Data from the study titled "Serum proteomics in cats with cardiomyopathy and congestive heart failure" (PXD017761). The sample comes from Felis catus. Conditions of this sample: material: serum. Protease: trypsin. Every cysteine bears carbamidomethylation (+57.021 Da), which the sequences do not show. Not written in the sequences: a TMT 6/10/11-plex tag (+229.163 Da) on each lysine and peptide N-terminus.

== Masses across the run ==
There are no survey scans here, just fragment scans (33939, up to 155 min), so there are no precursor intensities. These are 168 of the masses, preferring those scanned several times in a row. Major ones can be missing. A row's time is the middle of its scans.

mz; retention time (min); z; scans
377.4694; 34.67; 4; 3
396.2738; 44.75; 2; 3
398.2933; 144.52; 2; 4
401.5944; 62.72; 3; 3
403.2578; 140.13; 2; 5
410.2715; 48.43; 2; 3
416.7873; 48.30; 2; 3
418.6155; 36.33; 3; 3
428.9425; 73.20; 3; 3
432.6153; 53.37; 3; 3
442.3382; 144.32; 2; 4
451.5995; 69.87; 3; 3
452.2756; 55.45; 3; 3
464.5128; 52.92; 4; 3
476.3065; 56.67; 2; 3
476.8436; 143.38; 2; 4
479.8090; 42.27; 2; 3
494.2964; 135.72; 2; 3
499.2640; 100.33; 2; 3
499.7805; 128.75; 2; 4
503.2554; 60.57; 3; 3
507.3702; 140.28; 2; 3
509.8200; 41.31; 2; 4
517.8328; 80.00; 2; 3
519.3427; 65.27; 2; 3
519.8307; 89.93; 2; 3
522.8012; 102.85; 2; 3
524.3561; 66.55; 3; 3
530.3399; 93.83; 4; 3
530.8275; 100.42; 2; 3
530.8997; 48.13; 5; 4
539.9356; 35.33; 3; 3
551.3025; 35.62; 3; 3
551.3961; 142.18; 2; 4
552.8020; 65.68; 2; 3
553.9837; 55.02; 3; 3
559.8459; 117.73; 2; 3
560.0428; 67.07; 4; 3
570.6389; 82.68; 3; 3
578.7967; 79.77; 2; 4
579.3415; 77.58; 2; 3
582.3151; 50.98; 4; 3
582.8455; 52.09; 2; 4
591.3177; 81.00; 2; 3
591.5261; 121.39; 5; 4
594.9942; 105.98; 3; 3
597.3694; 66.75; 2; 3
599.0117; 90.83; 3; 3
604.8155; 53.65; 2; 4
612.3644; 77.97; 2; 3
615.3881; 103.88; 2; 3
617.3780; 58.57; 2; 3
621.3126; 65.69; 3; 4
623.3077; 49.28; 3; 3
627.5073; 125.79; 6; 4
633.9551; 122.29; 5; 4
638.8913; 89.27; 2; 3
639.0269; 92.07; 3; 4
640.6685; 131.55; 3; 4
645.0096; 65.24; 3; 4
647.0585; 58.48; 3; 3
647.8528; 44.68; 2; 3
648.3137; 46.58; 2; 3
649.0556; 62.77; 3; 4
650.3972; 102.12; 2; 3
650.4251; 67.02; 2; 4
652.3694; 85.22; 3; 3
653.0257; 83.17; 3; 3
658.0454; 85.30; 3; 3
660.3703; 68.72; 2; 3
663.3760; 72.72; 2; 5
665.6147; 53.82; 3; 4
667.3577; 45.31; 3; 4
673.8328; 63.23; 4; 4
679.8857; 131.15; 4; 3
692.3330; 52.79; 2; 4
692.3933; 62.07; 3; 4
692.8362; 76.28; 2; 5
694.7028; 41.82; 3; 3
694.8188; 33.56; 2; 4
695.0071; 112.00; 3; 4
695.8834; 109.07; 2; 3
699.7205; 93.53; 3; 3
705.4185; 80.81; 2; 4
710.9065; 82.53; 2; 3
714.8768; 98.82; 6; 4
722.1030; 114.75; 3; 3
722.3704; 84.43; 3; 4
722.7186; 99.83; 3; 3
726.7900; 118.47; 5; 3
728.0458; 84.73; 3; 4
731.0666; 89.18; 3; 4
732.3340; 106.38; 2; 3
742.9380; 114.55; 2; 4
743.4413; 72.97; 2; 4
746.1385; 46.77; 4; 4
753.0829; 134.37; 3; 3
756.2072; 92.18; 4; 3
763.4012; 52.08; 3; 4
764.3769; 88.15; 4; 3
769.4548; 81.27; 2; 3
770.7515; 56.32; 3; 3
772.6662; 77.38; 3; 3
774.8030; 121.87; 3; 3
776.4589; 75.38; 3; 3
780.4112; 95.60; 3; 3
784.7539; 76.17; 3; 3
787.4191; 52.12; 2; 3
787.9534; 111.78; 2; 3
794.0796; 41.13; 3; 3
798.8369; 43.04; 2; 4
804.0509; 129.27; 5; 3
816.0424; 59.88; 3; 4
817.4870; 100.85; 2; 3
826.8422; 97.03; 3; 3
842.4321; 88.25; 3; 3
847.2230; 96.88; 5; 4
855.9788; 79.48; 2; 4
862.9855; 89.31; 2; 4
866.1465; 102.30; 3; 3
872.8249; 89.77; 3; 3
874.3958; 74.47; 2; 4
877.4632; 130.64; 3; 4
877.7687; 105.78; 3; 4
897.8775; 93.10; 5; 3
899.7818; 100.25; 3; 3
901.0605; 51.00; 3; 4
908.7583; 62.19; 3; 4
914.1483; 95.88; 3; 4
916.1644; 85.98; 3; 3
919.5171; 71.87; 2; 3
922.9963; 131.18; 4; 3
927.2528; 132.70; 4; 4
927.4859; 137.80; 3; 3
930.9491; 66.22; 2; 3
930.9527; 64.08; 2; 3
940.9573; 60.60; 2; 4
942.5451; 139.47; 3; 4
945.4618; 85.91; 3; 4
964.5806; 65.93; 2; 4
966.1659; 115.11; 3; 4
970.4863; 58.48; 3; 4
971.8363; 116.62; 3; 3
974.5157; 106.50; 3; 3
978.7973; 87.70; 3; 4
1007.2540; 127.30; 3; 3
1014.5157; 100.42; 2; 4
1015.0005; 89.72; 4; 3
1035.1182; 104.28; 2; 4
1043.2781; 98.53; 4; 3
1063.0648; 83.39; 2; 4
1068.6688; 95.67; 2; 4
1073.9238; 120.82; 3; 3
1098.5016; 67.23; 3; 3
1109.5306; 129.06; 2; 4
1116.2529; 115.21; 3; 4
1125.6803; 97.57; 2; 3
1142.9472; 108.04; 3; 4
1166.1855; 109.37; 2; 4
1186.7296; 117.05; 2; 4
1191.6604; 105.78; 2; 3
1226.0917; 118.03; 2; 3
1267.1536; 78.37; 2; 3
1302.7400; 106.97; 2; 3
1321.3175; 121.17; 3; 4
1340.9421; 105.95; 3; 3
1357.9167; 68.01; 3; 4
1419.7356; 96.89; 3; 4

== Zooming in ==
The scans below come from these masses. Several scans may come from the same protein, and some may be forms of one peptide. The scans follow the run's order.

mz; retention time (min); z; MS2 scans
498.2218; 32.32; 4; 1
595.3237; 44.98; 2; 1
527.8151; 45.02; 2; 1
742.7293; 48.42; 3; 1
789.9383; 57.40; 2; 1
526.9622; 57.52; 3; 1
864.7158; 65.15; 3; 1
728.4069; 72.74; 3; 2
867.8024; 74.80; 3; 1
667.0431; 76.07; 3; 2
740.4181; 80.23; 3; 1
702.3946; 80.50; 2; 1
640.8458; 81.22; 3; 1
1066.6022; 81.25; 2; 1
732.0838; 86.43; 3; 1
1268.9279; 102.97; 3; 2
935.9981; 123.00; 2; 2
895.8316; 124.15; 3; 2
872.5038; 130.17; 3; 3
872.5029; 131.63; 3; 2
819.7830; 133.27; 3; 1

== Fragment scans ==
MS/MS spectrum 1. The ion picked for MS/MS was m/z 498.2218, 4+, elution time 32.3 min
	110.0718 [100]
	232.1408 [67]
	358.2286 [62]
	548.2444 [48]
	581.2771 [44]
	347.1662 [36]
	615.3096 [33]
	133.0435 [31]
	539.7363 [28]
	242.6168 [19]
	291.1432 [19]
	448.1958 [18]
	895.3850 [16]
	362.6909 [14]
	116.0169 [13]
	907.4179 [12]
Top candidate: QPCHNNDPGCPHDGR - confident, 99%
Protein: Biotinidase (BTD, A0ABI7ZYL9)
What each peak is:
	110.0718 [100] immonium H
	232.1408 [67] y2
	358.2286 [62] b1
	548.2444 [48] b7²⁺
	581.2771 [44] y5
	347.1662 [36] y3
	615.3096 [33] b3
	133.0435 [31] immonium C(cam)
	539.7363 [28] b7-NH3²⁺
	242.6168 [19] y4²⁺
	291.1432 [19] y5²⁺
	448.1958 [18] y8²⁺
	895.3850 [16] y8
	362.6909 [14] none
	116.0169 [13] none
	907.4179 [12] none

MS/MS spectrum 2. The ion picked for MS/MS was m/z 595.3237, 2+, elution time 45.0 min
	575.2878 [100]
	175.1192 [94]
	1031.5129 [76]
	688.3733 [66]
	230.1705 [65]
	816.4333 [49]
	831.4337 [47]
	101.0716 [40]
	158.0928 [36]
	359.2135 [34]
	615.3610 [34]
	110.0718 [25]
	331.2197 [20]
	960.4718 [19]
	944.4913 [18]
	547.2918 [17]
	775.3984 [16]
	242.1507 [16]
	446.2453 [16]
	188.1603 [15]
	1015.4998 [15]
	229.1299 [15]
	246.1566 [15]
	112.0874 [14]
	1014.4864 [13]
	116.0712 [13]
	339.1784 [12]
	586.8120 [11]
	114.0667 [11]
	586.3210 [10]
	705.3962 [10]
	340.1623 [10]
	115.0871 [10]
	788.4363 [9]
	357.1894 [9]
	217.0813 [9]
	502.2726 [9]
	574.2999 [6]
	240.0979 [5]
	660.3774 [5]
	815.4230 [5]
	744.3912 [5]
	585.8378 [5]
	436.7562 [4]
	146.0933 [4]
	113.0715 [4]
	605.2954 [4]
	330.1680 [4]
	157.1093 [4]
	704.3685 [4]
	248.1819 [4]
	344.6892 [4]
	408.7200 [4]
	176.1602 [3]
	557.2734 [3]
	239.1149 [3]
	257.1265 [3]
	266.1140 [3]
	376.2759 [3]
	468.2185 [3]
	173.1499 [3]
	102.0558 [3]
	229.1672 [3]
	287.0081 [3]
Top candidate: ESELQQAR - confident, 99%
Protein: Ig-like domain-containing protein (AZGP1, A0ABI7WDX1)
What each peak is:
	575.2878 [100] b3
	175.1192 [94] y1
	1031.5129 [76] none
	688.3733 [66] b4
	230.1705 [65] intact tag
	816.4333 [49] b5
	831.4337 [47] y7
	101.0716 [40] immonium Q
	158.0928 [36] y1-NH3
	359.2135 [34] b1
	615.3610 [34] y5
	110.0718 [25] none
	331.2197 [20] a1
	960.4718 [19] none
	944.4913 [18] b6
	547.2918 [17] a3
	775.3984 [16] none
	242.1507 [16] int. LQ
	446.2453 [16] b2
	188.1603 [15] none
	1015.4998 [15] none
	229.1299 [15] y2-NH3
	246.1566 [15] y2
	112.0874 [14] immonium R-NH3
	1014.4864 [13] none
	116.0712 [13] none
	339.1784 [12] none
	586.8120 [11] parent-NH3²⁺
	114.0667 [11] none
	586.3210 [10] parent-H2O²⁺
	705.3962 [10] none
	340.1623 [10] none
	115.0871 [10] none
	788.4363 [9] a5
	357.1894 [9] y3-NH3
	217.0813 [9] int. SE
	502.2726 [9] y4
	574.2999 [6] none
	240.0979 [5] none
	660.3774 [5] a4
	815.4230 [5] none
	744.3912 [5] none
	585.8378 [5] none
	436.7562 [4] none
	146.0933 [4] none
	113.0715 [4] none
	605.2954 [4] none
	330.1680 [4] int. SEL
	157.1093 [4] y1-H2O
	704.3685 [4] none
	248.1819 [4] none
	344.6892 [4] none
	408.7200 [4] none
	176.1602 [3] none
	557.2734 [3] b3-H2O
	239.1149 [3] none
	257.1265 [3] int. QQ
	266.1140 [3] none
	376.2759 [3] none
	468.2185 [3] none
	173.1499 [3] none
	102.0558 [3] immonium E
	229.1672 [3] none
	287.0081 [3] none

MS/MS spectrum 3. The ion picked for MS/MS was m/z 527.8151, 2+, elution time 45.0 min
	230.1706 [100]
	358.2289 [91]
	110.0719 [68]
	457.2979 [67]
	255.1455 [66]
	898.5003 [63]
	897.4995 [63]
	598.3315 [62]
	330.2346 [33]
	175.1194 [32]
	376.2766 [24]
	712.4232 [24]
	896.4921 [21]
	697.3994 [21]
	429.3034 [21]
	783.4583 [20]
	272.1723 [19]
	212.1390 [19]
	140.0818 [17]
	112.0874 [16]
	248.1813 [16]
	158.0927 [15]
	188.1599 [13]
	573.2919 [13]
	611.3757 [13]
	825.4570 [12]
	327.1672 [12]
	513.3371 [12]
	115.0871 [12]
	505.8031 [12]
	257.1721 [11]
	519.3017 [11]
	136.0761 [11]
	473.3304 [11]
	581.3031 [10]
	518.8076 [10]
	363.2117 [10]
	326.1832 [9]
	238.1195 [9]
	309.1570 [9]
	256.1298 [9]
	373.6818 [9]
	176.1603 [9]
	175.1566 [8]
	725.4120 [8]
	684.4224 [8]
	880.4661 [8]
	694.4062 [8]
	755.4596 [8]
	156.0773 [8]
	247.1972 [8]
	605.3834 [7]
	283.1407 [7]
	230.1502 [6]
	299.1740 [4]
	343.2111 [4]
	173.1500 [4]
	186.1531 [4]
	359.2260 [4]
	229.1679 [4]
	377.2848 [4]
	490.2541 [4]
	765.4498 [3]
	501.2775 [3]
Top candidate: QVPGTAPR - confident, 99%
Protein: Ig lambda variable (A0A291NHA6)
What each peak is:
	230.1706 [100] intact tag
	358.2289 [91] b1
	110.0719 [68] none
	457.2979 [67] b2
	255.1455 [66] y2-NH3
	898.5003 [63] none
	897.4995 [63] none
	598.3315 [62] y6
	330.2346 [33] a1
	175.1194 [32] y1
	376.2766 [24] none
	712.4232 [24] b5
	896.4921 [21] none
	697.3994 [21] y7
	429.3034 [21] a2
	783.4583 [20] b6
	272.1723 [19] y2
	212.1390 [19] none
	140.0818 [17] none
	112.0874 [16] immonium R-NH3
	248.1813 [16] none
	158.0927 [15] y1-NH3
	188.1599 [13] none
	573.2919 [13] none
	611.3757 [13] b4
	825.4570 [12] none
	327.1672 [12] int. PGTA
	513.3371 [12] none
	115.0871 [12] none
	505.8031 [12] none
	257.1721 [11] none
	519.3017 [11] parent-NH3²⁺
	136.0761 [11] none
	473.3304 [11] none
	581.3031 [10] y6-NH3
	518.8076 [10] parent-H2O²⁺
	363.2117 [10] none
	326.1832 [9] y3-NH3
	238.1195 [9] int. PGT-H2O
	309.1570 [9] none
	256.1298 [9] int. PGT
	373.6818 [9] none
	176.1603 [9] none
	175.1566 [8] none
	725.4120 [8] none
	684.4224 [8] a5
	880.4661 [8] none
	694.4062 [8] b5-H2O
	755.4596 [8] a6
	156.0773 [8] none
	247.1972 [8] none
	605.3834 [7] none
	283.1407 [7] none
	230.1502 [6] none
	299.1740 [4] none
	343.2111 [4] y3
	173.1500 [4] none
	186.1531 [4] none
	359.2260 [4] none
	229.1679 [4] none
	377.2848 [4] none
	490.2541 [4] none
	765.4498 [3] b6-H2O
	501.2775 [3] y5

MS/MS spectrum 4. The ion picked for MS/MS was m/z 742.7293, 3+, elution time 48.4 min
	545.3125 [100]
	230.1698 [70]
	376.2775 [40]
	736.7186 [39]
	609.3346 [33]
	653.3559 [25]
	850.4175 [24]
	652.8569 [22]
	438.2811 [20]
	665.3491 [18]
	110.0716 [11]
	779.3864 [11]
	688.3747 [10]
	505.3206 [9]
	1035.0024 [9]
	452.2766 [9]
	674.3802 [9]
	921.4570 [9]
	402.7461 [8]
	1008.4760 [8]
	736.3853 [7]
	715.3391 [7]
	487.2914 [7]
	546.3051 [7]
Top candidate: unassigned

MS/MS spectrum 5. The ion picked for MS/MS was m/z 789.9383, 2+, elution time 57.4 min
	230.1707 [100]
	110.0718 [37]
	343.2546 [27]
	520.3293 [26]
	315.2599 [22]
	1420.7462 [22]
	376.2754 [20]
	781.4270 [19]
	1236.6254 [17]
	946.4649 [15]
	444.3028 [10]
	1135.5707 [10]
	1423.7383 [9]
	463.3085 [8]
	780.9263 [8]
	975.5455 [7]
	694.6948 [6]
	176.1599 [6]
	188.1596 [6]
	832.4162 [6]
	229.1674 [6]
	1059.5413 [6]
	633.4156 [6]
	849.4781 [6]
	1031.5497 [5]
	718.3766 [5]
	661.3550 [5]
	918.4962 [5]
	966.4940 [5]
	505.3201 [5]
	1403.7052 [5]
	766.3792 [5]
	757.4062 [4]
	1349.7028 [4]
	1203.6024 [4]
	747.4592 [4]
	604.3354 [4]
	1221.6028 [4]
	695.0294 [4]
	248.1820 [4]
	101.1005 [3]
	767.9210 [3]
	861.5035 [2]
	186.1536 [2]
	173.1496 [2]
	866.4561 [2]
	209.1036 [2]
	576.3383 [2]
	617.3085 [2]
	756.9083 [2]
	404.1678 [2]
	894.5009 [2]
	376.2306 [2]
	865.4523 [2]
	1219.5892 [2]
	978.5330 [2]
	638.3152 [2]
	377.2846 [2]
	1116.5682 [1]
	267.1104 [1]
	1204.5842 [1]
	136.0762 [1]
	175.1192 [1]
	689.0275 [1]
Top candidate: ITCGGNNIGSK - confident, 99%
Protein: Ig lambda variable (A0A291NHB0)
What each peak is:
	230.1707 [100] intact tag
	110.0718 [37] none
	343.2546 [27] b1
	520.3293 [26] y3
	315.2599 [22] a1
	1420.7462 [22] none
	376.2754 [20] y1
	781.4270 [19] parent-NH3²⁺
	1236.6254 [17] y10
	946.4649 [15] b7
	444.3028 [10] b2
	1135.5707 [10] y9
	1423.7383 [9] none
	463.3085 [8] y2
	780.9263 [8] parent-H2O²⁺
	975.5455 [7] y8
	694.6948 [6] none
	176.1599 [6] none
	188.1596 [6] none
	832.4162 [6] b6
	229.1674 [6] none
	1059.5413 [6] b8
	633.4156 [6] y4
	849.4781 [6] none
	1031.5497 [5] a8
	718.3766 [5] b5
	661.3550 [5] b4
	918.4962 [5] none
	966.4940 [5] none
	505.3201 [5] none
	1403.7052 [5] none
	766.3792 [5] none
	757.4062 [4] none
	1349.7028 [4] none
	1203.6024 [4] b10
	747.4592 [4] y5
	604.3354 [4] b3
	1221.6028 [4] none
	695.0294 [4] none
	248.1820 [4] none
	101.1005 [3] none
	767.9210 [3] none
	861.5035 [2] y6
	186.1536 [2] none
	173.1496 [2] none
	866.4561 [2] none
	209.1036 [2] none
	576.3383 [2] a3
	617.3085 [2] none
	756.9083 [2] none
	404.1678 [2] none
	894.5009 [2] none
	376.2306 [2] none
	865.4523 [2] none
	1219.5892 [2] y10-NH3
	978.5330 [2] none
	638.3152 [2] none
	377.2846 [2] none
	1116.5682 [1] b9
	267.1104 [1] none
	1204.5842 [1] none
	136.0762 [1] none
	175.1192 [1] none
	689.0275 [1] none

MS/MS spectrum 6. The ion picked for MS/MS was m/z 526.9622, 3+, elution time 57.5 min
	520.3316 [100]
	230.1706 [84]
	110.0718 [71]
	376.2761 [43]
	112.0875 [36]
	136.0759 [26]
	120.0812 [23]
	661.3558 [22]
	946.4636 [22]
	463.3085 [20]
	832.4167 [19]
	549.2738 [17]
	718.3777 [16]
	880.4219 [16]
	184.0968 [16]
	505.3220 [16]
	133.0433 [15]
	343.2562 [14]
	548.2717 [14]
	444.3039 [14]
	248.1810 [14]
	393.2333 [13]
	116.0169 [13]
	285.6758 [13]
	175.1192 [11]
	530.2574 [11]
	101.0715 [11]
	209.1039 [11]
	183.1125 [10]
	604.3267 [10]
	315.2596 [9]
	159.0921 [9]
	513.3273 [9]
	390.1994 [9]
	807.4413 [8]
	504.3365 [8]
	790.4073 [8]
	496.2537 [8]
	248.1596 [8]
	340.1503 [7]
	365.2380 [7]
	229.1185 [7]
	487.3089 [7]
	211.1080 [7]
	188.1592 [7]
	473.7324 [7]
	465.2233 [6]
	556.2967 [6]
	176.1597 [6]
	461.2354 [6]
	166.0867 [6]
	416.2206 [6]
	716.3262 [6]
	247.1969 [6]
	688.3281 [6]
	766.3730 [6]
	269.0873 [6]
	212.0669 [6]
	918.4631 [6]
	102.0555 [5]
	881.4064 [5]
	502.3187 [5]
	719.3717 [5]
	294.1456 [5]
Same neutral mass as scan 5, at another charge and at about the same time. Shared peaks include scan 5's b3, b4, b5, b6, b7, y1, y2 and y3.
Top candidate: ITCGGNNIGSK - confident, 99%
Protein: Ig lambda variable (A0A291NHB0)
What each peak is:
	520.3316 [100] y3
	230.1706 [84] intact tag
	110.0718 [71] none
	376.2761 [43] y1
	112.0875 [36] none
	136.0759 [26] none
	120.0812 [23] none
	661.3558 [22] b4
	946.4636 [22] b7
	463.3085 [20] y2
	832.4167 [19] b6
	549.2738 [17] none
	718.3777 [16] b5
	880.4219 [16] none
	184.0968 [16] none
	505.3220 [16] none
	133.0433 [15] immonium C(cam)
	343.2562 [14] b1
	548.2717 [14] none
	444.3039 [14] b2
	248.1810 [14] none
	393.2333 [13] none
	116.0169 [13] none
	285.6758 [13] none
	175.1192 [11] none
	530.2574 [11] none
	101.0715 [11] none
	209.1039 [11] none
	183.1125 [10] none
	604.3267 [10] b3
	315.2596 [9] a1
	159.0921 [9] none
	513.3273 [9] none
	390.1994 [9] none
	807.4413 [8] none
	504.3365 [8] none
	790.4073 [8] none
	496.2537 [8] none
	248.1596 [8] none
	340.1503 [7] none
	365.2380 [7] none
	229.1185 [7] none
	487.3089 [7] none
	211.1080 [7] none
	188.1592 [7] none
	473.7324 [7] none
	465.2233 [6] none
	556.2967 [6] none
	176.1597 [6] none
	461.2354 [6] none
	166.0867 [6] none
	416.2206 [6] none
	716.3262 [6] none
	247.1969 [6] none
	688.3281 [6] none
	766.3730 [6] none
	269.0873 [6] none
	212.0669 [6] none
	918.4631 [6] a7
	102.0555 [5] none
	881.4064 [5] none
	502.3187 [5] y3-H2O
	719.3717 [5] none
	294.1456 [5] none

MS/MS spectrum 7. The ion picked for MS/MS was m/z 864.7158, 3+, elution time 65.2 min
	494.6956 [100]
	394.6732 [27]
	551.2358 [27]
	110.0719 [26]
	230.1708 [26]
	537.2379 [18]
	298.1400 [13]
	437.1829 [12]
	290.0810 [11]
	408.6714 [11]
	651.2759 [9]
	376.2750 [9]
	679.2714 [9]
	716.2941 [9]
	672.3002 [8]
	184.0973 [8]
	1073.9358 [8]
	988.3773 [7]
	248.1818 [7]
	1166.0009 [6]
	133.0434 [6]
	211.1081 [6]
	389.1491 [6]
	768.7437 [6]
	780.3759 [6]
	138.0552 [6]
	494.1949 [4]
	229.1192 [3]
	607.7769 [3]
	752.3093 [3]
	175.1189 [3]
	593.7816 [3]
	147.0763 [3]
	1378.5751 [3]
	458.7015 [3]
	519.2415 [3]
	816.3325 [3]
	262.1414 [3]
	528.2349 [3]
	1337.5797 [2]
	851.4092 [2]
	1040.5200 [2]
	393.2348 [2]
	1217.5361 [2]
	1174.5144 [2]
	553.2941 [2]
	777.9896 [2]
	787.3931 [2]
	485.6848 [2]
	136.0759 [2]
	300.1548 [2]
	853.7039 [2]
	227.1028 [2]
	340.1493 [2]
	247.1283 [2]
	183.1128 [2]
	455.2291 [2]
Top candidate: not identified

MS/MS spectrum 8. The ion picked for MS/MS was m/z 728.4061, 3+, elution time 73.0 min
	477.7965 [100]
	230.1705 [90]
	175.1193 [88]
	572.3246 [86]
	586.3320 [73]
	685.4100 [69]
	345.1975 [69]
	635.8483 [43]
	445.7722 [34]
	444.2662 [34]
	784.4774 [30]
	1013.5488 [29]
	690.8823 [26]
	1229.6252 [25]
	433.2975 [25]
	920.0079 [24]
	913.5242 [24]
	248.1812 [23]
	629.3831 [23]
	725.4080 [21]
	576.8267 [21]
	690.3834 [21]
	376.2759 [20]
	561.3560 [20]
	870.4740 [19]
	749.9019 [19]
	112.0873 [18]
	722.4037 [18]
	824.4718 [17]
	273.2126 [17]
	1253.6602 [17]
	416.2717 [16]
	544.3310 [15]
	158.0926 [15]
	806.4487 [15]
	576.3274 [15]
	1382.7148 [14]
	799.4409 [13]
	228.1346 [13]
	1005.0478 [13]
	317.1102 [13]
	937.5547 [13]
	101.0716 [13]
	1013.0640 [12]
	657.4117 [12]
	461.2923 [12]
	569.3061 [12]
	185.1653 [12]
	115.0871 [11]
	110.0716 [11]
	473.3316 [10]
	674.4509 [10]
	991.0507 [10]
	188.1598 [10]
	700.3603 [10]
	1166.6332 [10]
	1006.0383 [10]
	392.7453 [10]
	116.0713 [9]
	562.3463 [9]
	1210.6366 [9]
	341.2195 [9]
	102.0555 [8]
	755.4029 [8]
Top candidate: DQLSVLDNGVDIVVGTPGR - fairly confident, 85%
Protein: ATP-dependent RNA helicase (DDX1, A0ABI7X6H9)
What each peak is:
	477.7965 [100] none
	230.1705 [90] intact tag
	175.1193 [88] y1
	572.3246 [86] none
	586.3320 [73] b3
	685.4100 [69] y7
	345.1975 [69] b1
	635.8483 [43] none
	445.7722 [34] none
	444.2662 [34] none
	784.4774 [30] none
	1013.5488 [29] none
	690.8823 [26] none
	1229.6252 [25] none
	433.2975 [25] none
	920.0079 [24] y18²⁺
	913.5242 [24] y9
	248.1812 [23] none
	629.3831 [23] none
	725.4080 [21] none
	576.8267 [21] none
	690.3834 [21] none
	376.2759 [20] none
	561.3560 [20] none
	870.4740 [19] none
	749.9019 [19] none
	112.0873 [18] immonium R-NH3
	722.4037 [18] parent-H2O³⁺
	824.4718 [17] none
	273.2126 [17] none
	1253.6602 [17] b10-NH3
	416.2717 [16] none
	544.3310 [15] none
	158.0926 [15] y1-NH3
	806.4487 [15] none
	576.3274 [15] none
	1382.7148 [14] none
	799.4409 [13] y16²⁺
	228.1346 [13] none
	1005.0478 [13] none
	317.1102 [13] none
	937.5547 [13] none
	101.0716 [13] immonium Q
	1013.0640 [12] none
	657.4117 [12] none
	461.2923 [12] none
	569.3061 [12] b3-NH3
	185.1653 [12] none
	115.0871 [11] none
	110.0716 [11] none
	473.3316 [10] none
	674.4509 [10] none
	991.0507 [10] none
	188.1598 [10] none
	700.3603 [10] none
	1166.6332 [10] y12-NH3
	1006.0383 [10] none
	392.7453 [10] none
	116.0713 [9] none
	562.3463 [9] none
	1210.6366 [9] none
	341.2195 [9] none
	102.0555 [8] none
	755.4029 [8] b5-NH3

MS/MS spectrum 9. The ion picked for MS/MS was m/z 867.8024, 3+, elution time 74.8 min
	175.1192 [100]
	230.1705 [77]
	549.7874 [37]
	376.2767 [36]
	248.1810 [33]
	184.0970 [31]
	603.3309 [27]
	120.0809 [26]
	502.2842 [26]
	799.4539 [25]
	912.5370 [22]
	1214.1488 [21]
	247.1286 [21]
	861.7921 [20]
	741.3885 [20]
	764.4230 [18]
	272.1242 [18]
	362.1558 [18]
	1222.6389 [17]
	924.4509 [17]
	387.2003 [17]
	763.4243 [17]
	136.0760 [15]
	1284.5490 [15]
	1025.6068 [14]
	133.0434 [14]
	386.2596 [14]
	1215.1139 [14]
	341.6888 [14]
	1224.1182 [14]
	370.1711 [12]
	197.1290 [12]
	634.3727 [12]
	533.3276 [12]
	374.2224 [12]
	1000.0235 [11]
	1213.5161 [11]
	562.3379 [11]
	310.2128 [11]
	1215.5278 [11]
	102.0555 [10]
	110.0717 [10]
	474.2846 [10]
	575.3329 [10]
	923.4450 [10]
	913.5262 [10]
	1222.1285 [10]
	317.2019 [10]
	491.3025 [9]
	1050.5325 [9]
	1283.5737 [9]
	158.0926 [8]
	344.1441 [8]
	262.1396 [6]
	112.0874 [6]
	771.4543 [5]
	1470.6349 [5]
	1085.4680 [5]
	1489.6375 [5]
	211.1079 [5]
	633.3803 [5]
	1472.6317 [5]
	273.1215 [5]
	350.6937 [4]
Top candidate: SGQTPVLIIYSDSNRPSGIPDR - confident, 99%
Protein: Ig-like domain-containing protein (A0ABI7YVX6)
What each peak is:
	175.1192 [100] y1
	230.1705 [77] intact tag
	549.7874 [37] y10²⁺
	376.2767 [36] none
	248.1810 [33] none
	184.0970 [31] none
	603.3309 [27] b4
	120.0809 [26] none
	502.2842 [26] b3
	799.4539 [25] b6
	912.5370 [22] b7
	1214.1488 [21] b21²⁺
	247.1286 [21] none
	861.7921 [20] parent-H2O³⁺
	741.3885 [20] y7
	764.4230 [18] none
	272.1242 [18] none
	362.1558 [18] none
	1222.6389 [17] none
	924.4509 [17] none
	387.2003 [17] y3
	763.4243 [17] none
	136.0760 [15] immonium Y
	1284.5490 [15] none
	1025.6068 [14] b8
	133.0434 [14] none
	386.2596 [14] none
	1215.1139 [14] none
	341.6888 [14] none
	1224.1182 [14] none
	370.1711 [12] y3-NH3
	197.1290 [12] none
	634.3727 [12] none
	533.3276 [12] none
	374.2224 [12] b2
	1000.0235 [11] y18²⁺
	1213.5161 [11] none
	562.3379 [11] none
	310.2128 [11] int. PVL
	1215.5278 [11] none
	102.0555 [10] none
	110.0717 [10] none
	474.2846 [10] a3
	575.3329 [10] a4
	923.4450 [10] none
	913.5262 [10] none
	1222.1285 [10] none
	317.2019 [10] b1
	491.3025 [9] none
	1050.5325 [9] none
	1283.5737 [9] none
	158.0926 [8] y1-NH3
	344.1441 [8] none
	262.1396 [6] none
	112.0874 [6] immonium R-NH3
	771.4543 [5] a6
	1470.6349 [5] none
	1085.4680 [5] none
	1489.6375 [5] none
	211.1079 [5] none
	633.3803 [5] none
	1472.6317 [5] none
	273.1215 [5] y2-NH3
	350.6937 [4] none

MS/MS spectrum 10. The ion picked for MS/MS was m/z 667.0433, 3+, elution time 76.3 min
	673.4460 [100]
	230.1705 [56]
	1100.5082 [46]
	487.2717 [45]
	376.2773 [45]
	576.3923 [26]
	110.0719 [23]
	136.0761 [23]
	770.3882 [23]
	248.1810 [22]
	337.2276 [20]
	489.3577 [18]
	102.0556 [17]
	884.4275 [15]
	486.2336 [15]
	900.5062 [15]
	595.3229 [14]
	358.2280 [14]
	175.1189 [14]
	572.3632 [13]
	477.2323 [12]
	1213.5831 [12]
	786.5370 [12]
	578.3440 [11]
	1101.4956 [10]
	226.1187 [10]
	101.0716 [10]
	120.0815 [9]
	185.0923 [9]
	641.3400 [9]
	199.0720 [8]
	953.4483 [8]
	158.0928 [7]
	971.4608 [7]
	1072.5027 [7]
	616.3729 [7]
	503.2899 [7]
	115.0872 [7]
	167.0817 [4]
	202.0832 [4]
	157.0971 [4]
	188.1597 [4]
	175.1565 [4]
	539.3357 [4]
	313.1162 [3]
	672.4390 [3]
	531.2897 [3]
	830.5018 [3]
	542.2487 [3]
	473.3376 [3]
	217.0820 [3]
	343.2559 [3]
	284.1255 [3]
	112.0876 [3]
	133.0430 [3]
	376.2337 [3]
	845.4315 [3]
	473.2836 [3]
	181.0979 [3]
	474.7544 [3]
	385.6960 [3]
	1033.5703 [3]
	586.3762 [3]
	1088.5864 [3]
Top candidate: QEPGENSEILPSLK - confident, 99%
Protein: Glutathione peroxidase (GPX3, A0ABI7YDU6)
What each peak is:
	673.4460 [100] y4
	230.1705 [56] intact tag
	1100.5082 [46] b8
	487.2717 [45] b2
	376.2773 [45] y1
	576.3923 [26] y3
	110.0719 [23] none
	136.0761 [23] none
	770.3882 [23] b5
	248.1810 [22] none
	337.2276 [20] y4²⁺
	489.3577 [18] y2
	102.0556 [17] immonium E
	884.4275 [15] b6
	486.2336 [15] none
	900.5062 [15] none
	595.3229 [14] none
	358.2280 [14] b1
	175.1189 [14] none
	572.3632 [13] none
	477.2323 [12] none
	1213.5831 [12] b9
	786.5370 [12] y5
	578.3440 [11] none
	1101.4956 [10] none
	226.1187 [10] none
	101.0716 [10] immonium Q
	120.0815 [9] none
	185.0923 [9] int. PS
	641.3400 [9] b4
	199.0720 [8] int. SE-H2O
	953.4483 [8] b7-H2O
	158.0928 [7] none
	971.4608 [7] b7
	1072.5027 [7] none
	616.3729 [7] none
	503.2899 [7] none
	115.0872 [7] none
	167.0817 [4] int. PS-H2O
	202.0832 [4] int. NS
	157.0971 [4] int. PS-CO
	188.1597 [4] none
	175.1565 [4] none
	539.3357 [4] none
	313.1162 [3] none
	672.4390 [3] none
	531.2897 [3] none
	830.5018 [3] none
	542.2487 [3] none
	473.3376 [3] none
	217.0820 [3] int. SE
	343.2559 [3] none
	284.1255 [3] int. EPG
	112.0876 [3] none
	133.0430 [3] none
	376.2337 [3] none
	845.4315 [3] none
	473.2836 [3] none
	181.0979 [3] none
	474.7544 [3] none
	385.6960 [3] none
	1033.5703 [3] none
	586.3762 [3] none
	1088.5864 [3] none

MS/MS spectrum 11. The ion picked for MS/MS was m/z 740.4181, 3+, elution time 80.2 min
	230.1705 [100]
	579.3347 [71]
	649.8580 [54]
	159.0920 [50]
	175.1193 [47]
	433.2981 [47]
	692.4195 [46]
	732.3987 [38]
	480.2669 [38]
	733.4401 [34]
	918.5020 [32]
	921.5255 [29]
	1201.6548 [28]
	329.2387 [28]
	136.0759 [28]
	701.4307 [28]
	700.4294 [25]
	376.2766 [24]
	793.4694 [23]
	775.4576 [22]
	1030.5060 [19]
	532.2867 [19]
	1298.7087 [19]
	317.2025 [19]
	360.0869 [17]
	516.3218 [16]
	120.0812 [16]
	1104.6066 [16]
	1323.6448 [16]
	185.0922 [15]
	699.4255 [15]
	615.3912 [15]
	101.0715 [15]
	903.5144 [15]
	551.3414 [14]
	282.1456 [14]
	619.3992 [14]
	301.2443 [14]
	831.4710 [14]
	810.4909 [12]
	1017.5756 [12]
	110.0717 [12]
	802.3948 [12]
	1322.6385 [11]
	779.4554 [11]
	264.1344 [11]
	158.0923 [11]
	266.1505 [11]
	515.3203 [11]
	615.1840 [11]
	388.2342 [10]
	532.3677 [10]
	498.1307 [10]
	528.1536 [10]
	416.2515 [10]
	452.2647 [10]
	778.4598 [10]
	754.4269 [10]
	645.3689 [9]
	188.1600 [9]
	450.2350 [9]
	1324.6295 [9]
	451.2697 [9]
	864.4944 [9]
Top candidate: SYVLTQPPSVSVSLGQTAR - confident, 99%
Protein: Ig-like domain-containing protein (A0ABI7YVX6)
What each peak is:
	230.1705 [100] intact tag
	579.3347 [71] b3
	649.8580 [54] y13²⁺
	159.0920 [50] none
	175.1193 [47] y1
	433.2981 [47] none
	692.4195 [46] b4
	732.3987 [38] y7
	480.2669 [38] b2
	733.4401 [34] none
	918.5020 [32] y9
	921.5255 [29] b6
	1201.6548 [28] y12
	329.2387 [28] none
	136.0759 [28] immonium Y
	701.4307 [28] none
	700.4294 [25] none
	376.2766 [24] none
	793.4694 [23] b5
	775.4576 [22] b5-H2O
	1030.5060 [19] none
	532.2867 [19] y5
	1298.7087 [19] y13
	317.2025 [19] b1
	360.0869 [17] none
	516.3218 [16] none
	120.0812 [16] none
	1104.6066 [16] y11
	1323.6448 [16] none
	185.0922 [15] int. PS
	699.4255 [15] none
	615.3912 [15] none
	101.0715 [15] immonium Q
	903.5144 [15] b6-H2O
	551.3414 [14] a3
	282.1456 [14] int. PPS
	619.3992 [14] none
	301.2443 [14] none
	831.4710 [14] y8
	810.4909 [12] none
	1017.5756 [12] y10
	110.0717 [12] none
	802.3948 [12] none
	1322.6385 [11] none
	779.4554 [11] none
	264.1344 [11] int. PPS-H2O
	158.0923 [11] y1-NH3
	266.1505 [11] none
	515.3203 [11] none
	615.1840 [11] none
	388.2342 [10] none
	532.3677 [10] none
	498.1307 [10] none
	528.1536 [10] none
	416.2515 [10] none
	452.2647 [10] none
	778.4598 [10] none
	754.4269 [10] none
	645.3689 [9] y6
	188.1600 [9] none
	450.2350 [9] none
	1324.6295 [9] none
	451.2697 [9] none
	864.4944 [9] none

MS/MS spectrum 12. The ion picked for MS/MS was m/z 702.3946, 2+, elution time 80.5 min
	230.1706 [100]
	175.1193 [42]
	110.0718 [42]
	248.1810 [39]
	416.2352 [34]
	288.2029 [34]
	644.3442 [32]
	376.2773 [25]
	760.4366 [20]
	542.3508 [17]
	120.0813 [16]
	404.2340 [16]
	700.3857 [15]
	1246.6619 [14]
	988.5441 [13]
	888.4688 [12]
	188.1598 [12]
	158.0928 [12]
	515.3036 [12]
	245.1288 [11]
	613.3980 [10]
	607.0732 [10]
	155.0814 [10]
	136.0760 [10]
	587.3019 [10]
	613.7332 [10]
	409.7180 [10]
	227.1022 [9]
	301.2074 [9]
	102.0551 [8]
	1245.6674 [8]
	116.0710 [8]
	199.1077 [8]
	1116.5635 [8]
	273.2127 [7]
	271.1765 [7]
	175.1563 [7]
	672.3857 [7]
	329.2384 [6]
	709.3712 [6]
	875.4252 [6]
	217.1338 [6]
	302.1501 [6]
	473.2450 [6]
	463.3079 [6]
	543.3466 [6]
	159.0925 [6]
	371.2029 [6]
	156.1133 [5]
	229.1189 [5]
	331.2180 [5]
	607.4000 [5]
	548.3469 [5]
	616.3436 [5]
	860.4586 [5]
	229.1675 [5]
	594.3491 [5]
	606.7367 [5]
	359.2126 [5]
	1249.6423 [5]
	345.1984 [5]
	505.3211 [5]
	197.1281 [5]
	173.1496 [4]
Top candidate: ADVEPFVELR - confident, 99%
Protein: C-X-C motif chemokine (PPBP, A0ABI7X6W7)
What each peak is:
	230.1706 [100] intact tag
	175.1193 [42] y1
	110.0718 [42] none
	248.1810 [39] none
	416.2352 [34] b2
	288.2029 [34] y2
	644.3442 [32] b4
	376.2773 [25] none
	760.4366 [20] y6
	542.3508 [17] none
	120.0813 [16] immonium F
	404.2340 [16] none
	700.3857 [15] none
	1246.6619 [14] none
	988.5441 [13] y8
	888.4688 [12] b6
	188.1598 [12] none
	158.0928 [12] y1-NH3
	515.3036 [12] b3
	245.1288 [11] none
	613.3980 [10] none
	607.0732 [10] none
	155.0814 [10] none
	136.0760 [10] none
	587.3019 [10] none
	613.7332 [10] none
	409.7180 [10] none
	227.1022 [9] none
	301.2074 [9] b1
	102.0551 [8] immonium E
	1245.6674 [8] none
	116.0710 [8] none
	199.1077 [8] none
	1116.5635 [8] none
	273.2127 [7] a1
	271.1765 [7] y2-NH3
	175.1563 [7] none
	672.3857 [7] none
	329.2384 [6] none
	709.3712 [6] none
	875.4252 [6] none
	217.1338 [6] none
	302.1501 [6] none
	473.2450 [6] none
	463.3079 [6] none
	543.3466 [6] none
	159.0925 [6] none
	371.2029 [6] none
	156.1133 [5] none
	229.1189 [5] none
	331.2180 [5] none
	607.4000 [5] none
	548.3469 [5] none
	616.3436 [5] none
	860.4586 [5] none
	229.1675 [5] none
	594.3491 [5] none
	606.7367 [5] none
	359.2126 [5] none
	1249.6423 [5] none
	345.1984 [5] none
	505.3211 [5] none
	197.1281 [5] none
	173.1496 [4] none

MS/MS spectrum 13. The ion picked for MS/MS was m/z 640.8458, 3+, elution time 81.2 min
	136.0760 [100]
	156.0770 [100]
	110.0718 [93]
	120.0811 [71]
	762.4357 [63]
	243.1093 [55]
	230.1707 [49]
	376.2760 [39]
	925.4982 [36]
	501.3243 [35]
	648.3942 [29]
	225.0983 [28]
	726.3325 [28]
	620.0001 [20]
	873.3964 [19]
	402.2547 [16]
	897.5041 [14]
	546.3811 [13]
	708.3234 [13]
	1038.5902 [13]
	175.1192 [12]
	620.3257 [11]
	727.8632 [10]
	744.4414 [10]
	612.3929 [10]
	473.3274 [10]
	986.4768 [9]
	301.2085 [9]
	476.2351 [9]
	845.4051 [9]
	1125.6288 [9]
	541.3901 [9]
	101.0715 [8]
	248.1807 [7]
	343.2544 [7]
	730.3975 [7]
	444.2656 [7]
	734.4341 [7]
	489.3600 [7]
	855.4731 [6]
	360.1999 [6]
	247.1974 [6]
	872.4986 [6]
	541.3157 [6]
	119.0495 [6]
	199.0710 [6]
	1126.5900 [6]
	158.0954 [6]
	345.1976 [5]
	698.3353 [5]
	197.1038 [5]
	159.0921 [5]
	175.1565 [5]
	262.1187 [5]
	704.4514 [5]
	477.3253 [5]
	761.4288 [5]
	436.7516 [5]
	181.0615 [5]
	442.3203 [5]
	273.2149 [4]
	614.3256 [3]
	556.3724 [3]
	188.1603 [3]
Top candidate: unidentified

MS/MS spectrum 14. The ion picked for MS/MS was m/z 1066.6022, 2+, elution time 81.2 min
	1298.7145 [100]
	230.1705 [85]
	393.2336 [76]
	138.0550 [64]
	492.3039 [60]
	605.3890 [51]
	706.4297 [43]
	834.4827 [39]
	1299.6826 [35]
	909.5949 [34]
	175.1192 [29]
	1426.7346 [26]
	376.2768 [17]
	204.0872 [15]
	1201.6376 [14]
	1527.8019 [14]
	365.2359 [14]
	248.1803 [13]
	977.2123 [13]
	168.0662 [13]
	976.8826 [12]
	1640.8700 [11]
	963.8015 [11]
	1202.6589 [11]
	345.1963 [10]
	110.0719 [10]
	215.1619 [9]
Compared with scan 11, this peptide measures about 87.04 Da lighter. The peaks in common include scan 11's y1, y12 and y13. Shifted by that mass: that scan's b2 to 393.2336 (b1 here), b3 to 492.3039 (b2 here), b4 to 605.3890 (b3 here), b5 to 706.4297 (b4 here), b6 to 834.4827 (b5 here).
Top candidate: YVLTQPPSVSVSLGQTAR - fairly confident, 90%
Protein: Ig-like domain-containing protein (A0ABI7YVX6)
What each peak is:
	1298.7145 [100] y13
	230.1705 [85] intact tag
	393.2336 [76] b1
	138.0550 [64] none
	492.3039 [60] b2
	605.3890 [51] b3
	706.4297 [43] b4
	834.4827 [39] b5
	1299.6826 [35] none
	909.5949 [34] none
	175.1192 [29] y1
	1426.7346 [26] none
	376.2768 [17] none
	204.0872 [15] none
	1201.6376 [14] y12
	1527.8019 [14] y15
	365.2359 [14] a1
	248.1803 [13] none
	977.2123 [13] none
	168.0662 [13] none
	976.8826 [12] none
	1640.8700 [11] y16
	963.8015 [11] none
	1202.6589 [11] none
	345.1963 [10] none
	110.0719 [10] none
	215.1619 [9] none

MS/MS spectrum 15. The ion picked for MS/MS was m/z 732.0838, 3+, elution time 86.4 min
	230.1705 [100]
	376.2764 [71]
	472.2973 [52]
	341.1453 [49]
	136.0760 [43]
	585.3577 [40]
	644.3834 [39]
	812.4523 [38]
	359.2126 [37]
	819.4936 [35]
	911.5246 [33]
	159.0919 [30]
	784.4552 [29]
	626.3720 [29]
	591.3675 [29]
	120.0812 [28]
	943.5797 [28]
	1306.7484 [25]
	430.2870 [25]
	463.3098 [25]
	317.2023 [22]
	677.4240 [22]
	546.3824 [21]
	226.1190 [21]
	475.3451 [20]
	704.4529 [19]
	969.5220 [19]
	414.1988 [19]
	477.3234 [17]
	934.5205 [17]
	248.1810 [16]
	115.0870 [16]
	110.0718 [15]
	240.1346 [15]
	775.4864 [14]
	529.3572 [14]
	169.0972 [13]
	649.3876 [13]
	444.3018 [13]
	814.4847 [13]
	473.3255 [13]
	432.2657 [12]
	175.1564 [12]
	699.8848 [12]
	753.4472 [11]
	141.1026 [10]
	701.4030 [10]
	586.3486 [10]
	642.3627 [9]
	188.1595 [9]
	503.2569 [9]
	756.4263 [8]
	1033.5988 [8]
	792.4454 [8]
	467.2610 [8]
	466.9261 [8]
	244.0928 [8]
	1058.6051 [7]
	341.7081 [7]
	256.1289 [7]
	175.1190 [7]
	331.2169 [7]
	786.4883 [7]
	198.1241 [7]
Top candidate: EIPGWVPQDPAALNTK - confident, 99%
Protein: Ig-like domain-containing protein (AZGP1, A0ABI7WDX1)
What each peak is:
	230.1705 [100] intact tag
	376.2764 [71] y1
	472.2973 [52] b2
	341.1453 [49] int. PQD
	136.0760 [43] none
	585.3577 [40] none
	644.3834 [39] none
	812.4523 [38] b5
	359.2126 [37] b1
	819.4936 [35] none
	911.5246 [33] b6
	159.0919 [30] immonium W
	784.4552 [29] a5
	626.3720 [29] b4
	591.3675 [29] y3
	120.0812 [28] none
	943.5797 [28] y7
	1306.7484 [25] none
	430.2870 [25] none
	463.3098 [25] none
	317.2023 [22] none
	677.4240 [22] none
	546.3824 [21] none
	226.1190 [21] none
	475.3451 [20] none
	704.4529 [19] y4
	969.5220 [19] none
	414.1988 [19] none
	477.3234 [17] y2
	934.5205 [17] none
	248.1810 [16] none
	115.0870 [16] none
	110.0718 [15] none
	240.1346 [15] int. PAA
	775.4864 [14] y5
	529.3572 [14] none
	169.0972 [13] none
	649.3876 [13] none
	444.3018 [13] a2
	814.4847 [13] none
	473.3255 [13] none
	432.2657 [12] none
	175.1564 [12] none
	699.8848 [12] none
	753.4472 [11] none
	141.1026 [10] none
	701.4030 [10] none
	586.3486 [10] none
	642.3627 [9] y10²⁺
	188.1595 [9] none
	503.2569 [9] none
	756.4263 [8] none
	1033.5988 [8] none
	792.4454 [8] none
	467.2610 [8] int. PAALN
	466.9261 [8] none
	244.0928 [8] none
	1058.6051 [7] y8
	341.7081 [7] none
	256.1289 [7] none
	175.1190 [7] none
	331.2169 [7] a1
	786.4883 [7] none
	198.1241 [7] none

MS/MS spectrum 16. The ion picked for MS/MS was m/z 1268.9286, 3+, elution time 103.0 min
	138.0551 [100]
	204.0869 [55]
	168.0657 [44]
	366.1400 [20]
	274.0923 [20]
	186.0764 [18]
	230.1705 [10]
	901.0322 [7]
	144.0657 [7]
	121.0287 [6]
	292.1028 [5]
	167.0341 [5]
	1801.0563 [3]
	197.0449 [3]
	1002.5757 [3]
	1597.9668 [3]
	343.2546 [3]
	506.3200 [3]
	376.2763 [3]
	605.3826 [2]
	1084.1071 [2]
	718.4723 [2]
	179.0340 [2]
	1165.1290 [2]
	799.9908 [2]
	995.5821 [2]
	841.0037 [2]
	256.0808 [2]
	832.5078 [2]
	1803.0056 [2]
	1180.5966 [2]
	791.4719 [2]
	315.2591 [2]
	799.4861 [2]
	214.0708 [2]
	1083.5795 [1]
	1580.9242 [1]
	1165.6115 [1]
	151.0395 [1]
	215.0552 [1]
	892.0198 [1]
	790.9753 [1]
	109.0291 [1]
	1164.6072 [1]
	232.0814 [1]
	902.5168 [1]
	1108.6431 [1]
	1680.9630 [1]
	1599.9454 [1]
Top candidate: YLYNVLLYN(HexNAc4Hex4NeuAc2)K with an M+1 precursor - fairly confident, 90%
Protein: NLR family pyrin domain containing 4 (NLRP4, A0ABI7ZUH2)
What each peak is:
	138.0551 [100] HexNAc fragment oxonium
	204.0869 [55] HexNAc oxonium
	168.0657 [44] HexNAc-2H2O oxonium
	366.1400 [20] HexHexNAc oxonium
	274.0923 [20] NeuAc-H2O oxonium
	186.0764 [18] HexNAc-H2O oxonium
	230.1705 [10] intact tag
	901.0322 [7] none
	144.0657 [7] HexNAc fragment oxonium
	121.0287 [6] none
	292.1028 [5] NeuAc oxonium
	167.0341 [5] none
	1801.0563 [3] none
	197.0449 [3] none
	1002.5757 [3] none
	1597.9668 [3] none
	343.2546 [3] none
	506.3200 [3] b2
	376.2763 [3] y1
	605.3826 [2] none
	1084.1071 [2] Y2²⁺
	718.4723 [2] none
	179.0340 [2] none
	1165.1290 [2] Y3²⁺
	799.9908 [2] none
	995.5821 [2] b6
	841.0037 [2] none
	256.0808 [2] none
	832.5078 [2] none
	1803.0056 [2] none
	1180.5966 [2] none
	791.4719 [2] none
	315.2591 [2] none
	799.4861 [2] none
	214.0708 [2] none
	1083.5795 [1] none
	1580.9242 [1] none
	1165.6115 [1] none
	151.0395 [1] none
	215.0552 [1] none
	892.0198 [1] none
	790.9753 [1] none
	109.0291 [1] none
	1164.6072 [1] none
	232.0814 [1] none
	902.5168 [1] none
	1108.6431 [1] b7
	1680.9630 [1] none
	1599.9454 [1] none

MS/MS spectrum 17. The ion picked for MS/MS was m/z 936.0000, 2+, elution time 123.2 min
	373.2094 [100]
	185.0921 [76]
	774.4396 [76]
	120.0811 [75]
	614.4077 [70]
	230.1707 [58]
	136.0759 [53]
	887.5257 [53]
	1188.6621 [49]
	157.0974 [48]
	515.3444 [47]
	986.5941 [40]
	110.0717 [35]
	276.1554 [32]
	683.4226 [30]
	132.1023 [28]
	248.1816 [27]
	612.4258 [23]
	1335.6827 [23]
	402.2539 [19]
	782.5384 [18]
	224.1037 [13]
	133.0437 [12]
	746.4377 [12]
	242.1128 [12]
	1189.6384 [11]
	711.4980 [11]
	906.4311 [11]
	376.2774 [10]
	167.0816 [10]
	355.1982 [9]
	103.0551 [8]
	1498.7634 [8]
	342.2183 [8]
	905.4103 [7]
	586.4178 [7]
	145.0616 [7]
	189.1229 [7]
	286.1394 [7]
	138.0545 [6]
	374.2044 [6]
Top candidate: ATLVCLVSDFYPSGL - confident, 99%
Protein: Ig lambda variable (A0A291NHA3)
What each peak is:
	373.2094 [100] y4
	185.0921 [76] int. PS
	774.4396 [76] b5
	120.0811 [75] immonium F
	614.4077 [70] b4
	230.1707 [58] intact tag
	136.0759 [53] immonium Y
	887.5257 [53] b6
	1188.6621 [49] b9
	157.0974 [48] int. PS-CO
	515.3444 [47] b3
	986.5941 [40] b7
	110.0717 [35] none
	276.1554 [32] y3
	683.4226 [30] none
	132.1023 [28] y1
	248.1816 [27] none
	612.4258 [23] none
	1335.6827 [23] none
	402.2539 [19] b2
	782.5384 [18] none
	224.1037 [13] int. PSG-H2O
	133.0437 [12] immonium C(cam)
	746.4377 [12] none
	242.1128 [12] int. PSG
	1189.6384 [11] none
	711.4980 [11] none
	906.4311 [11] none
	376.2774 [10] none
	167.0816 [10] int. PS-H2O
	355.1982 [9] y4-H2O
	103.0551 [8] none
	1498.7634 [8] none
	342.2183 [8] none
	905.4103 [7] none
	586.4178 [7] a4
	145.0616 [7] int. SG
	189.1229 [7] y2
	286.1394 [7] none
	138.0545 [6] none
	374.2044 [6] none

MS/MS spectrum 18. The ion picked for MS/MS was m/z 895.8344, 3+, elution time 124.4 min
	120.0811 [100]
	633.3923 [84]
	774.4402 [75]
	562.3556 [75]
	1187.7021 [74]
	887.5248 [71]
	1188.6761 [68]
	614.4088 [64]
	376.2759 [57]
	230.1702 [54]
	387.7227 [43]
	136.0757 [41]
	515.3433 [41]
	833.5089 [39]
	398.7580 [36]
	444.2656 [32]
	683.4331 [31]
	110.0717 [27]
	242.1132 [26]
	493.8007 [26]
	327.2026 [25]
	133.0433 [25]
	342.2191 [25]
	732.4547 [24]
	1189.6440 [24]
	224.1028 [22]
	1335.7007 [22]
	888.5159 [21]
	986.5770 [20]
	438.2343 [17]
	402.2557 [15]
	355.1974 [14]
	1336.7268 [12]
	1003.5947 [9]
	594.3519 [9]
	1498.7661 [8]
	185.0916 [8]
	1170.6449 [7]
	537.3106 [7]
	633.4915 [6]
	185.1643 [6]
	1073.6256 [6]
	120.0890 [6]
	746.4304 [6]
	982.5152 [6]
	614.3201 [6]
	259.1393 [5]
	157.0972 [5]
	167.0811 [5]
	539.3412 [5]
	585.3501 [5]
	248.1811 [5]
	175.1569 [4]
Compared with scan 17, the neutral mass is about 814.50 Da heavier. The peaks in common include scan 17's b2, b3, b4, b5, b6 and b7. Shifted by that mass: scan 17's y4 to 1187.7021 (y9 here).
Top candidate: ATLVCLVSDFYPSGLTVAWK - confident, 99%
Protein: Ig lambda variable (A0A291NHA3)
What each peak is:
	120.0811 [100] immonium F
	633.3923 [84] y3
	774.4402 [75] b5
	562.3556 [75] y2
	1187.7021 [74] y9
	887.5248 [71] b6
	1188.6761 [68] none
	614.4088 [64] b4
	376.2759 [57] y1
	230.1702 [54] intact tag
	387.7227 [43] none
	136.0757 [41] immonium Y
	515.3433 [41] b3
	833.5089 [39] y5
	398.7580 [36] none
	444.2656 [32] none
	683.4331 [31] none
	110.0717 [27] none
	242.1132 [26] int. PSG
	493.8007 [26] y7-NH3²⁺
	327.2026 [25] none
	133.0433 [25] immonium C(cam)
	342.2191 [25] none
	732.4547 [24] y4
	1189.6440 [24] none
	224.1028 [22] int. PSG-H2O
	1335.7007 [22] b10
	888.5159 [21] none
	986.5770 [20] b7
	438.2343 [17] none
	402.2557 [15] b2
	355.1974 [14] int. PSGL
	1336.7268 [12] none
	1003.5947 [9] none
	594.3519 [9] y9²⁺
	1498.7661 [8] b11
	185.0916 [8] int. PS
	1170.6449 [7] b9-H2O
	537.3106 [7] y8-NH3²⁺
	633.4915 [6] none
	185.1643 [6] none
	1073.6256 [6] b8
	120.0890 [6] none
	746.4304 [6] none
	982.5152 [6] none
	614.3201 [6] none
	259.1393 [5] none
	157.0972 [5] int. PS-CO
	167.0811 [5] int. PS-H2O
	539.3412 [5] none
	585.3501 [5] y9-H2O²⁺
	248.1811 [5] none
	175.1569 [4] none

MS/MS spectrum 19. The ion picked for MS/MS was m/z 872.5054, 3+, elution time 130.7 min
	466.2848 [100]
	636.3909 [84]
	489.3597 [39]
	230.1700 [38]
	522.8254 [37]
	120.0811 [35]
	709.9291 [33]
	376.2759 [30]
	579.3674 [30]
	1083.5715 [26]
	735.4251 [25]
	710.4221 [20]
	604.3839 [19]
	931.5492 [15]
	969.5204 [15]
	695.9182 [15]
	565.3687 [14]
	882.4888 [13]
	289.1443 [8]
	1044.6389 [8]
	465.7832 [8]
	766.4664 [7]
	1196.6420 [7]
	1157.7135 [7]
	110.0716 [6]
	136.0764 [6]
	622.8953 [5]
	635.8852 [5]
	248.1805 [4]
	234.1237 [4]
Top candidate: VFPSALSIEEISSLPVEPLK with an M+2 precursor - tentative, 50%; else GVRVMKGSSAFLFGDDLK with an M+1 precursor - doubtful, 15%
Different peptides fit this precursor.
Protein: Titin (TTN, A0ABI8A553), if the peptide is right
What each peak is for the first candidate:
	466.2848 [100] none
	636.3909 [84] none
	489.3597 [39] y2
	230.1700 [38] intact tag
	522.8254 [37] none
	120.0811 [35] immonium F
	709.9291 [33] none
	376.2759 [30] y1
	579.3674 [30] none
	1083.5715 [26] none
	735.4251 [25] none
	710.4221 [20] none
	604.3839 [19] none
	931.5492 [15] b7
	969.5204 [15] none
	695.9182 [15] none
	565.3687 [14] none
	882.4888 [13] none
	289.1443 [8] none
	1044.6389 [8] b8
	465.7832 [8] none
	766.4664 [7] none
	1196.6420 [7] none
	1157.7135 [7] none
	110.0716 [6] none
	136.0764 [6] none
	622.8953 [5] none
	635.8852 [5] none
	248.1805 [4] none
	234.1237 [4] none

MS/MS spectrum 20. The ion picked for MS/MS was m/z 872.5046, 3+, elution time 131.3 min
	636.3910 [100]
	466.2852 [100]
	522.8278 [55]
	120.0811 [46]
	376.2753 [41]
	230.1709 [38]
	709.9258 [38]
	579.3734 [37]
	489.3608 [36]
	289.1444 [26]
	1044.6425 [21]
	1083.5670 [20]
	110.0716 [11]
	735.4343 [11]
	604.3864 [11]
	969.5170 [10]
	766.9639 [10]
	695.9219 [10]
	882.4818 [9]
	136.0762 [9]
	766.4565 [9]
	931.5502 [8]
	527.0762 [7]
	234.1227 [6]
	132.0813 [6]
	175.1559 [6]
Top candidate: VFPSALSIEEISSLPVEPLK with an M+2 precursor - tentative, 45%
Protein: Titin (TTN, A0ABI8A553), if the peptide is right
What each peak is:
	636.3910 [100] none
	466.2852 [100] none
	522.8278 [55] none
	120.0811 [46] immonium F
	376.2753 [41] y1
	230.1709 [38] intact tag
	709.9258 [38] none
	579.3734 [37] none
	489.3608 [36] y2
	289.1444 [26] none
	1044.6425 [21] b8
	1083.5670 [20] none
	110.0716 [11] none
	735.4343 [11] none
	604.3864 [11] none
	969.5170 [10] none
	766.9639 [10] none
	695.9219 [10] none
	882.4818 [9] none
	136.0762 [9] none
	766.4565 [9] none
	931.5502 [8] b7
	527.0762 [7] none
	234.1227 [6] none
	132.0813 [6] none
	175.1559 [6] none

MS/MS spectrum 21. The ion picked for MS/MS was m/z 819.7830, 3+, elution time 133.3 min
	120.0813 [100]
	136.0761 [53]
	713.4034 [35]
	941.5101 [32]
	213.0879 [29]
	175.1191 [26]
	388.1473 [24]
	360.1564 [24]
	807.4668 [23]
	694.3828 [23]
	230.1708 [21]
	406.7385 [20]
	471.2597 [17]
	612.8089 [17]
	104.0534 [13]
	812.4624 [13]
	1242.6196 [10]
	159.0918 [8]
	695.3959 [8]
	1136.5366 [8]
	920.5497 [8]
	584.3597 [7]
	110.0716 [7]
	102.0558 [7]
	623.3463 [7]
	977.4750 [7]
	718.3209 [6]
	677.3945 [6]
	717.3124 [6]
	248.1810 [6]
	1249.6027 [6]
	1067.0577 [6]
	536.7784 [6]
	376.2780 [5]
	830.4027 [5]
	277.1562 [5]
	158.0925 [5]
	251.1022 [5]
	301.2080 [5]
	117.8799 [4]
Top candidate: no peptide assigned

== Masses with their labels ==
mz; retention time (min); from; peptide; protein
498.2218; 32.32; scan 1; QPCHNNDPGCPHDGR; BTD
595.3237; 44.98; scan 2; ESELQQAR; AZGP1
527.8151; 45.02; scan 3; QVPGTAPR; Ig lambda variable (A0A291NHA6)
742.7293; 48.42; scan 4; unlabelled; -
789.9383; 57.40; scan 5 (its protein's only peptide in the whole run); ITCGGNNIGSK; Ig lambda variable (A0A291NHB0) (rests on one peptide)
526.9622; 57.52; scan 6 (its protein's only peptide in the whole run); ITCGGNNIGSK; Ig lambda variable (A0A291NHB0) (rests on one peptide)
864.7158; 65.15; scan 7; unlabelled; -
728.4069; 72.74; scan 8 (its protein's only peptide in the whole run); DQLSVLDNGVDIVVGTPGR; DDX1 (rests on one peptide)
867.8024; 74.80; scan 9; SGQTPVLIIYSDSNRPSGIPDR; Ig-like domain-containing protein (A0ABI7YVX6)
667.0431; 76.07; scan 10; QEPGENSEILPSLK; GPX3
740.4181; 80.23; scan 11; SYVLTQPPSVSVSLGQTAR; Ig-like domain-containing protein (A0ABI7YVX6)
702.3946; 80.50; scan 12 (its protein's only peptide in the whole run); ADVEPFVELR; PPBP (rests on one peptide)
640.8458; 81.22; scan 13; unlabelled; -
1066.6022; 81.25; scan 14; YVLTQPPSVSVSLGQTAR; Ig-like domain-containing protein (A0ABI7YVX6)
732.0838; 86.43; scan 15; EIPGWVPQDPAALNTK; AZGP1
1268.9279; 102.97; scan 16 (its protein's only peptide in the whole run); YLYNVLLYN(HexNAc4Hex4NeuAc2)K with an M+1 precursor; NLRP4 (rests on one peptide)
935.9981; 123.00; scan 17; ATLVCLVSDFYPSGL; Ig lambda variable (A0A291NHA3)
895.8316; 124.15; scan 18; ATLVCLVSDFYPSGLTVAWK; Ig lambda variable (A0A291NHA3)
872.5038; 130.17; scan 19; VFPSALSIEEISSLPVEPLK with an M+2 precursor (uncertain); TTN, if the peptide is right
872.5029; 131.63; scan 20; VFPSALSIEEISSLPVEPLK with an M+2 precursor (only a guess); TTN, if the peptide is right
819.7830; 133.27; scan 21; unlabelled; -

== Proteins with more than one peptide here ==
- Scans 2 and 15: 2 peptides of Ig-like domain-containing protein (AZGP1, A0ABI7WDX1). These scans cover residues 86-93 and 150-165 of its 296 residues.
- Scans 9, 11 and 14: 3 peptides of Ig-like domain-containing protein (A0ABI7YVX6). These scans cover residues 20-38 and 58-79 of its 171 residues.
- Scans 17 and 18: 2 peptides of Ig lambda variable (A0A291NHA3). These scans cover residues 149-168 of its 187 residues.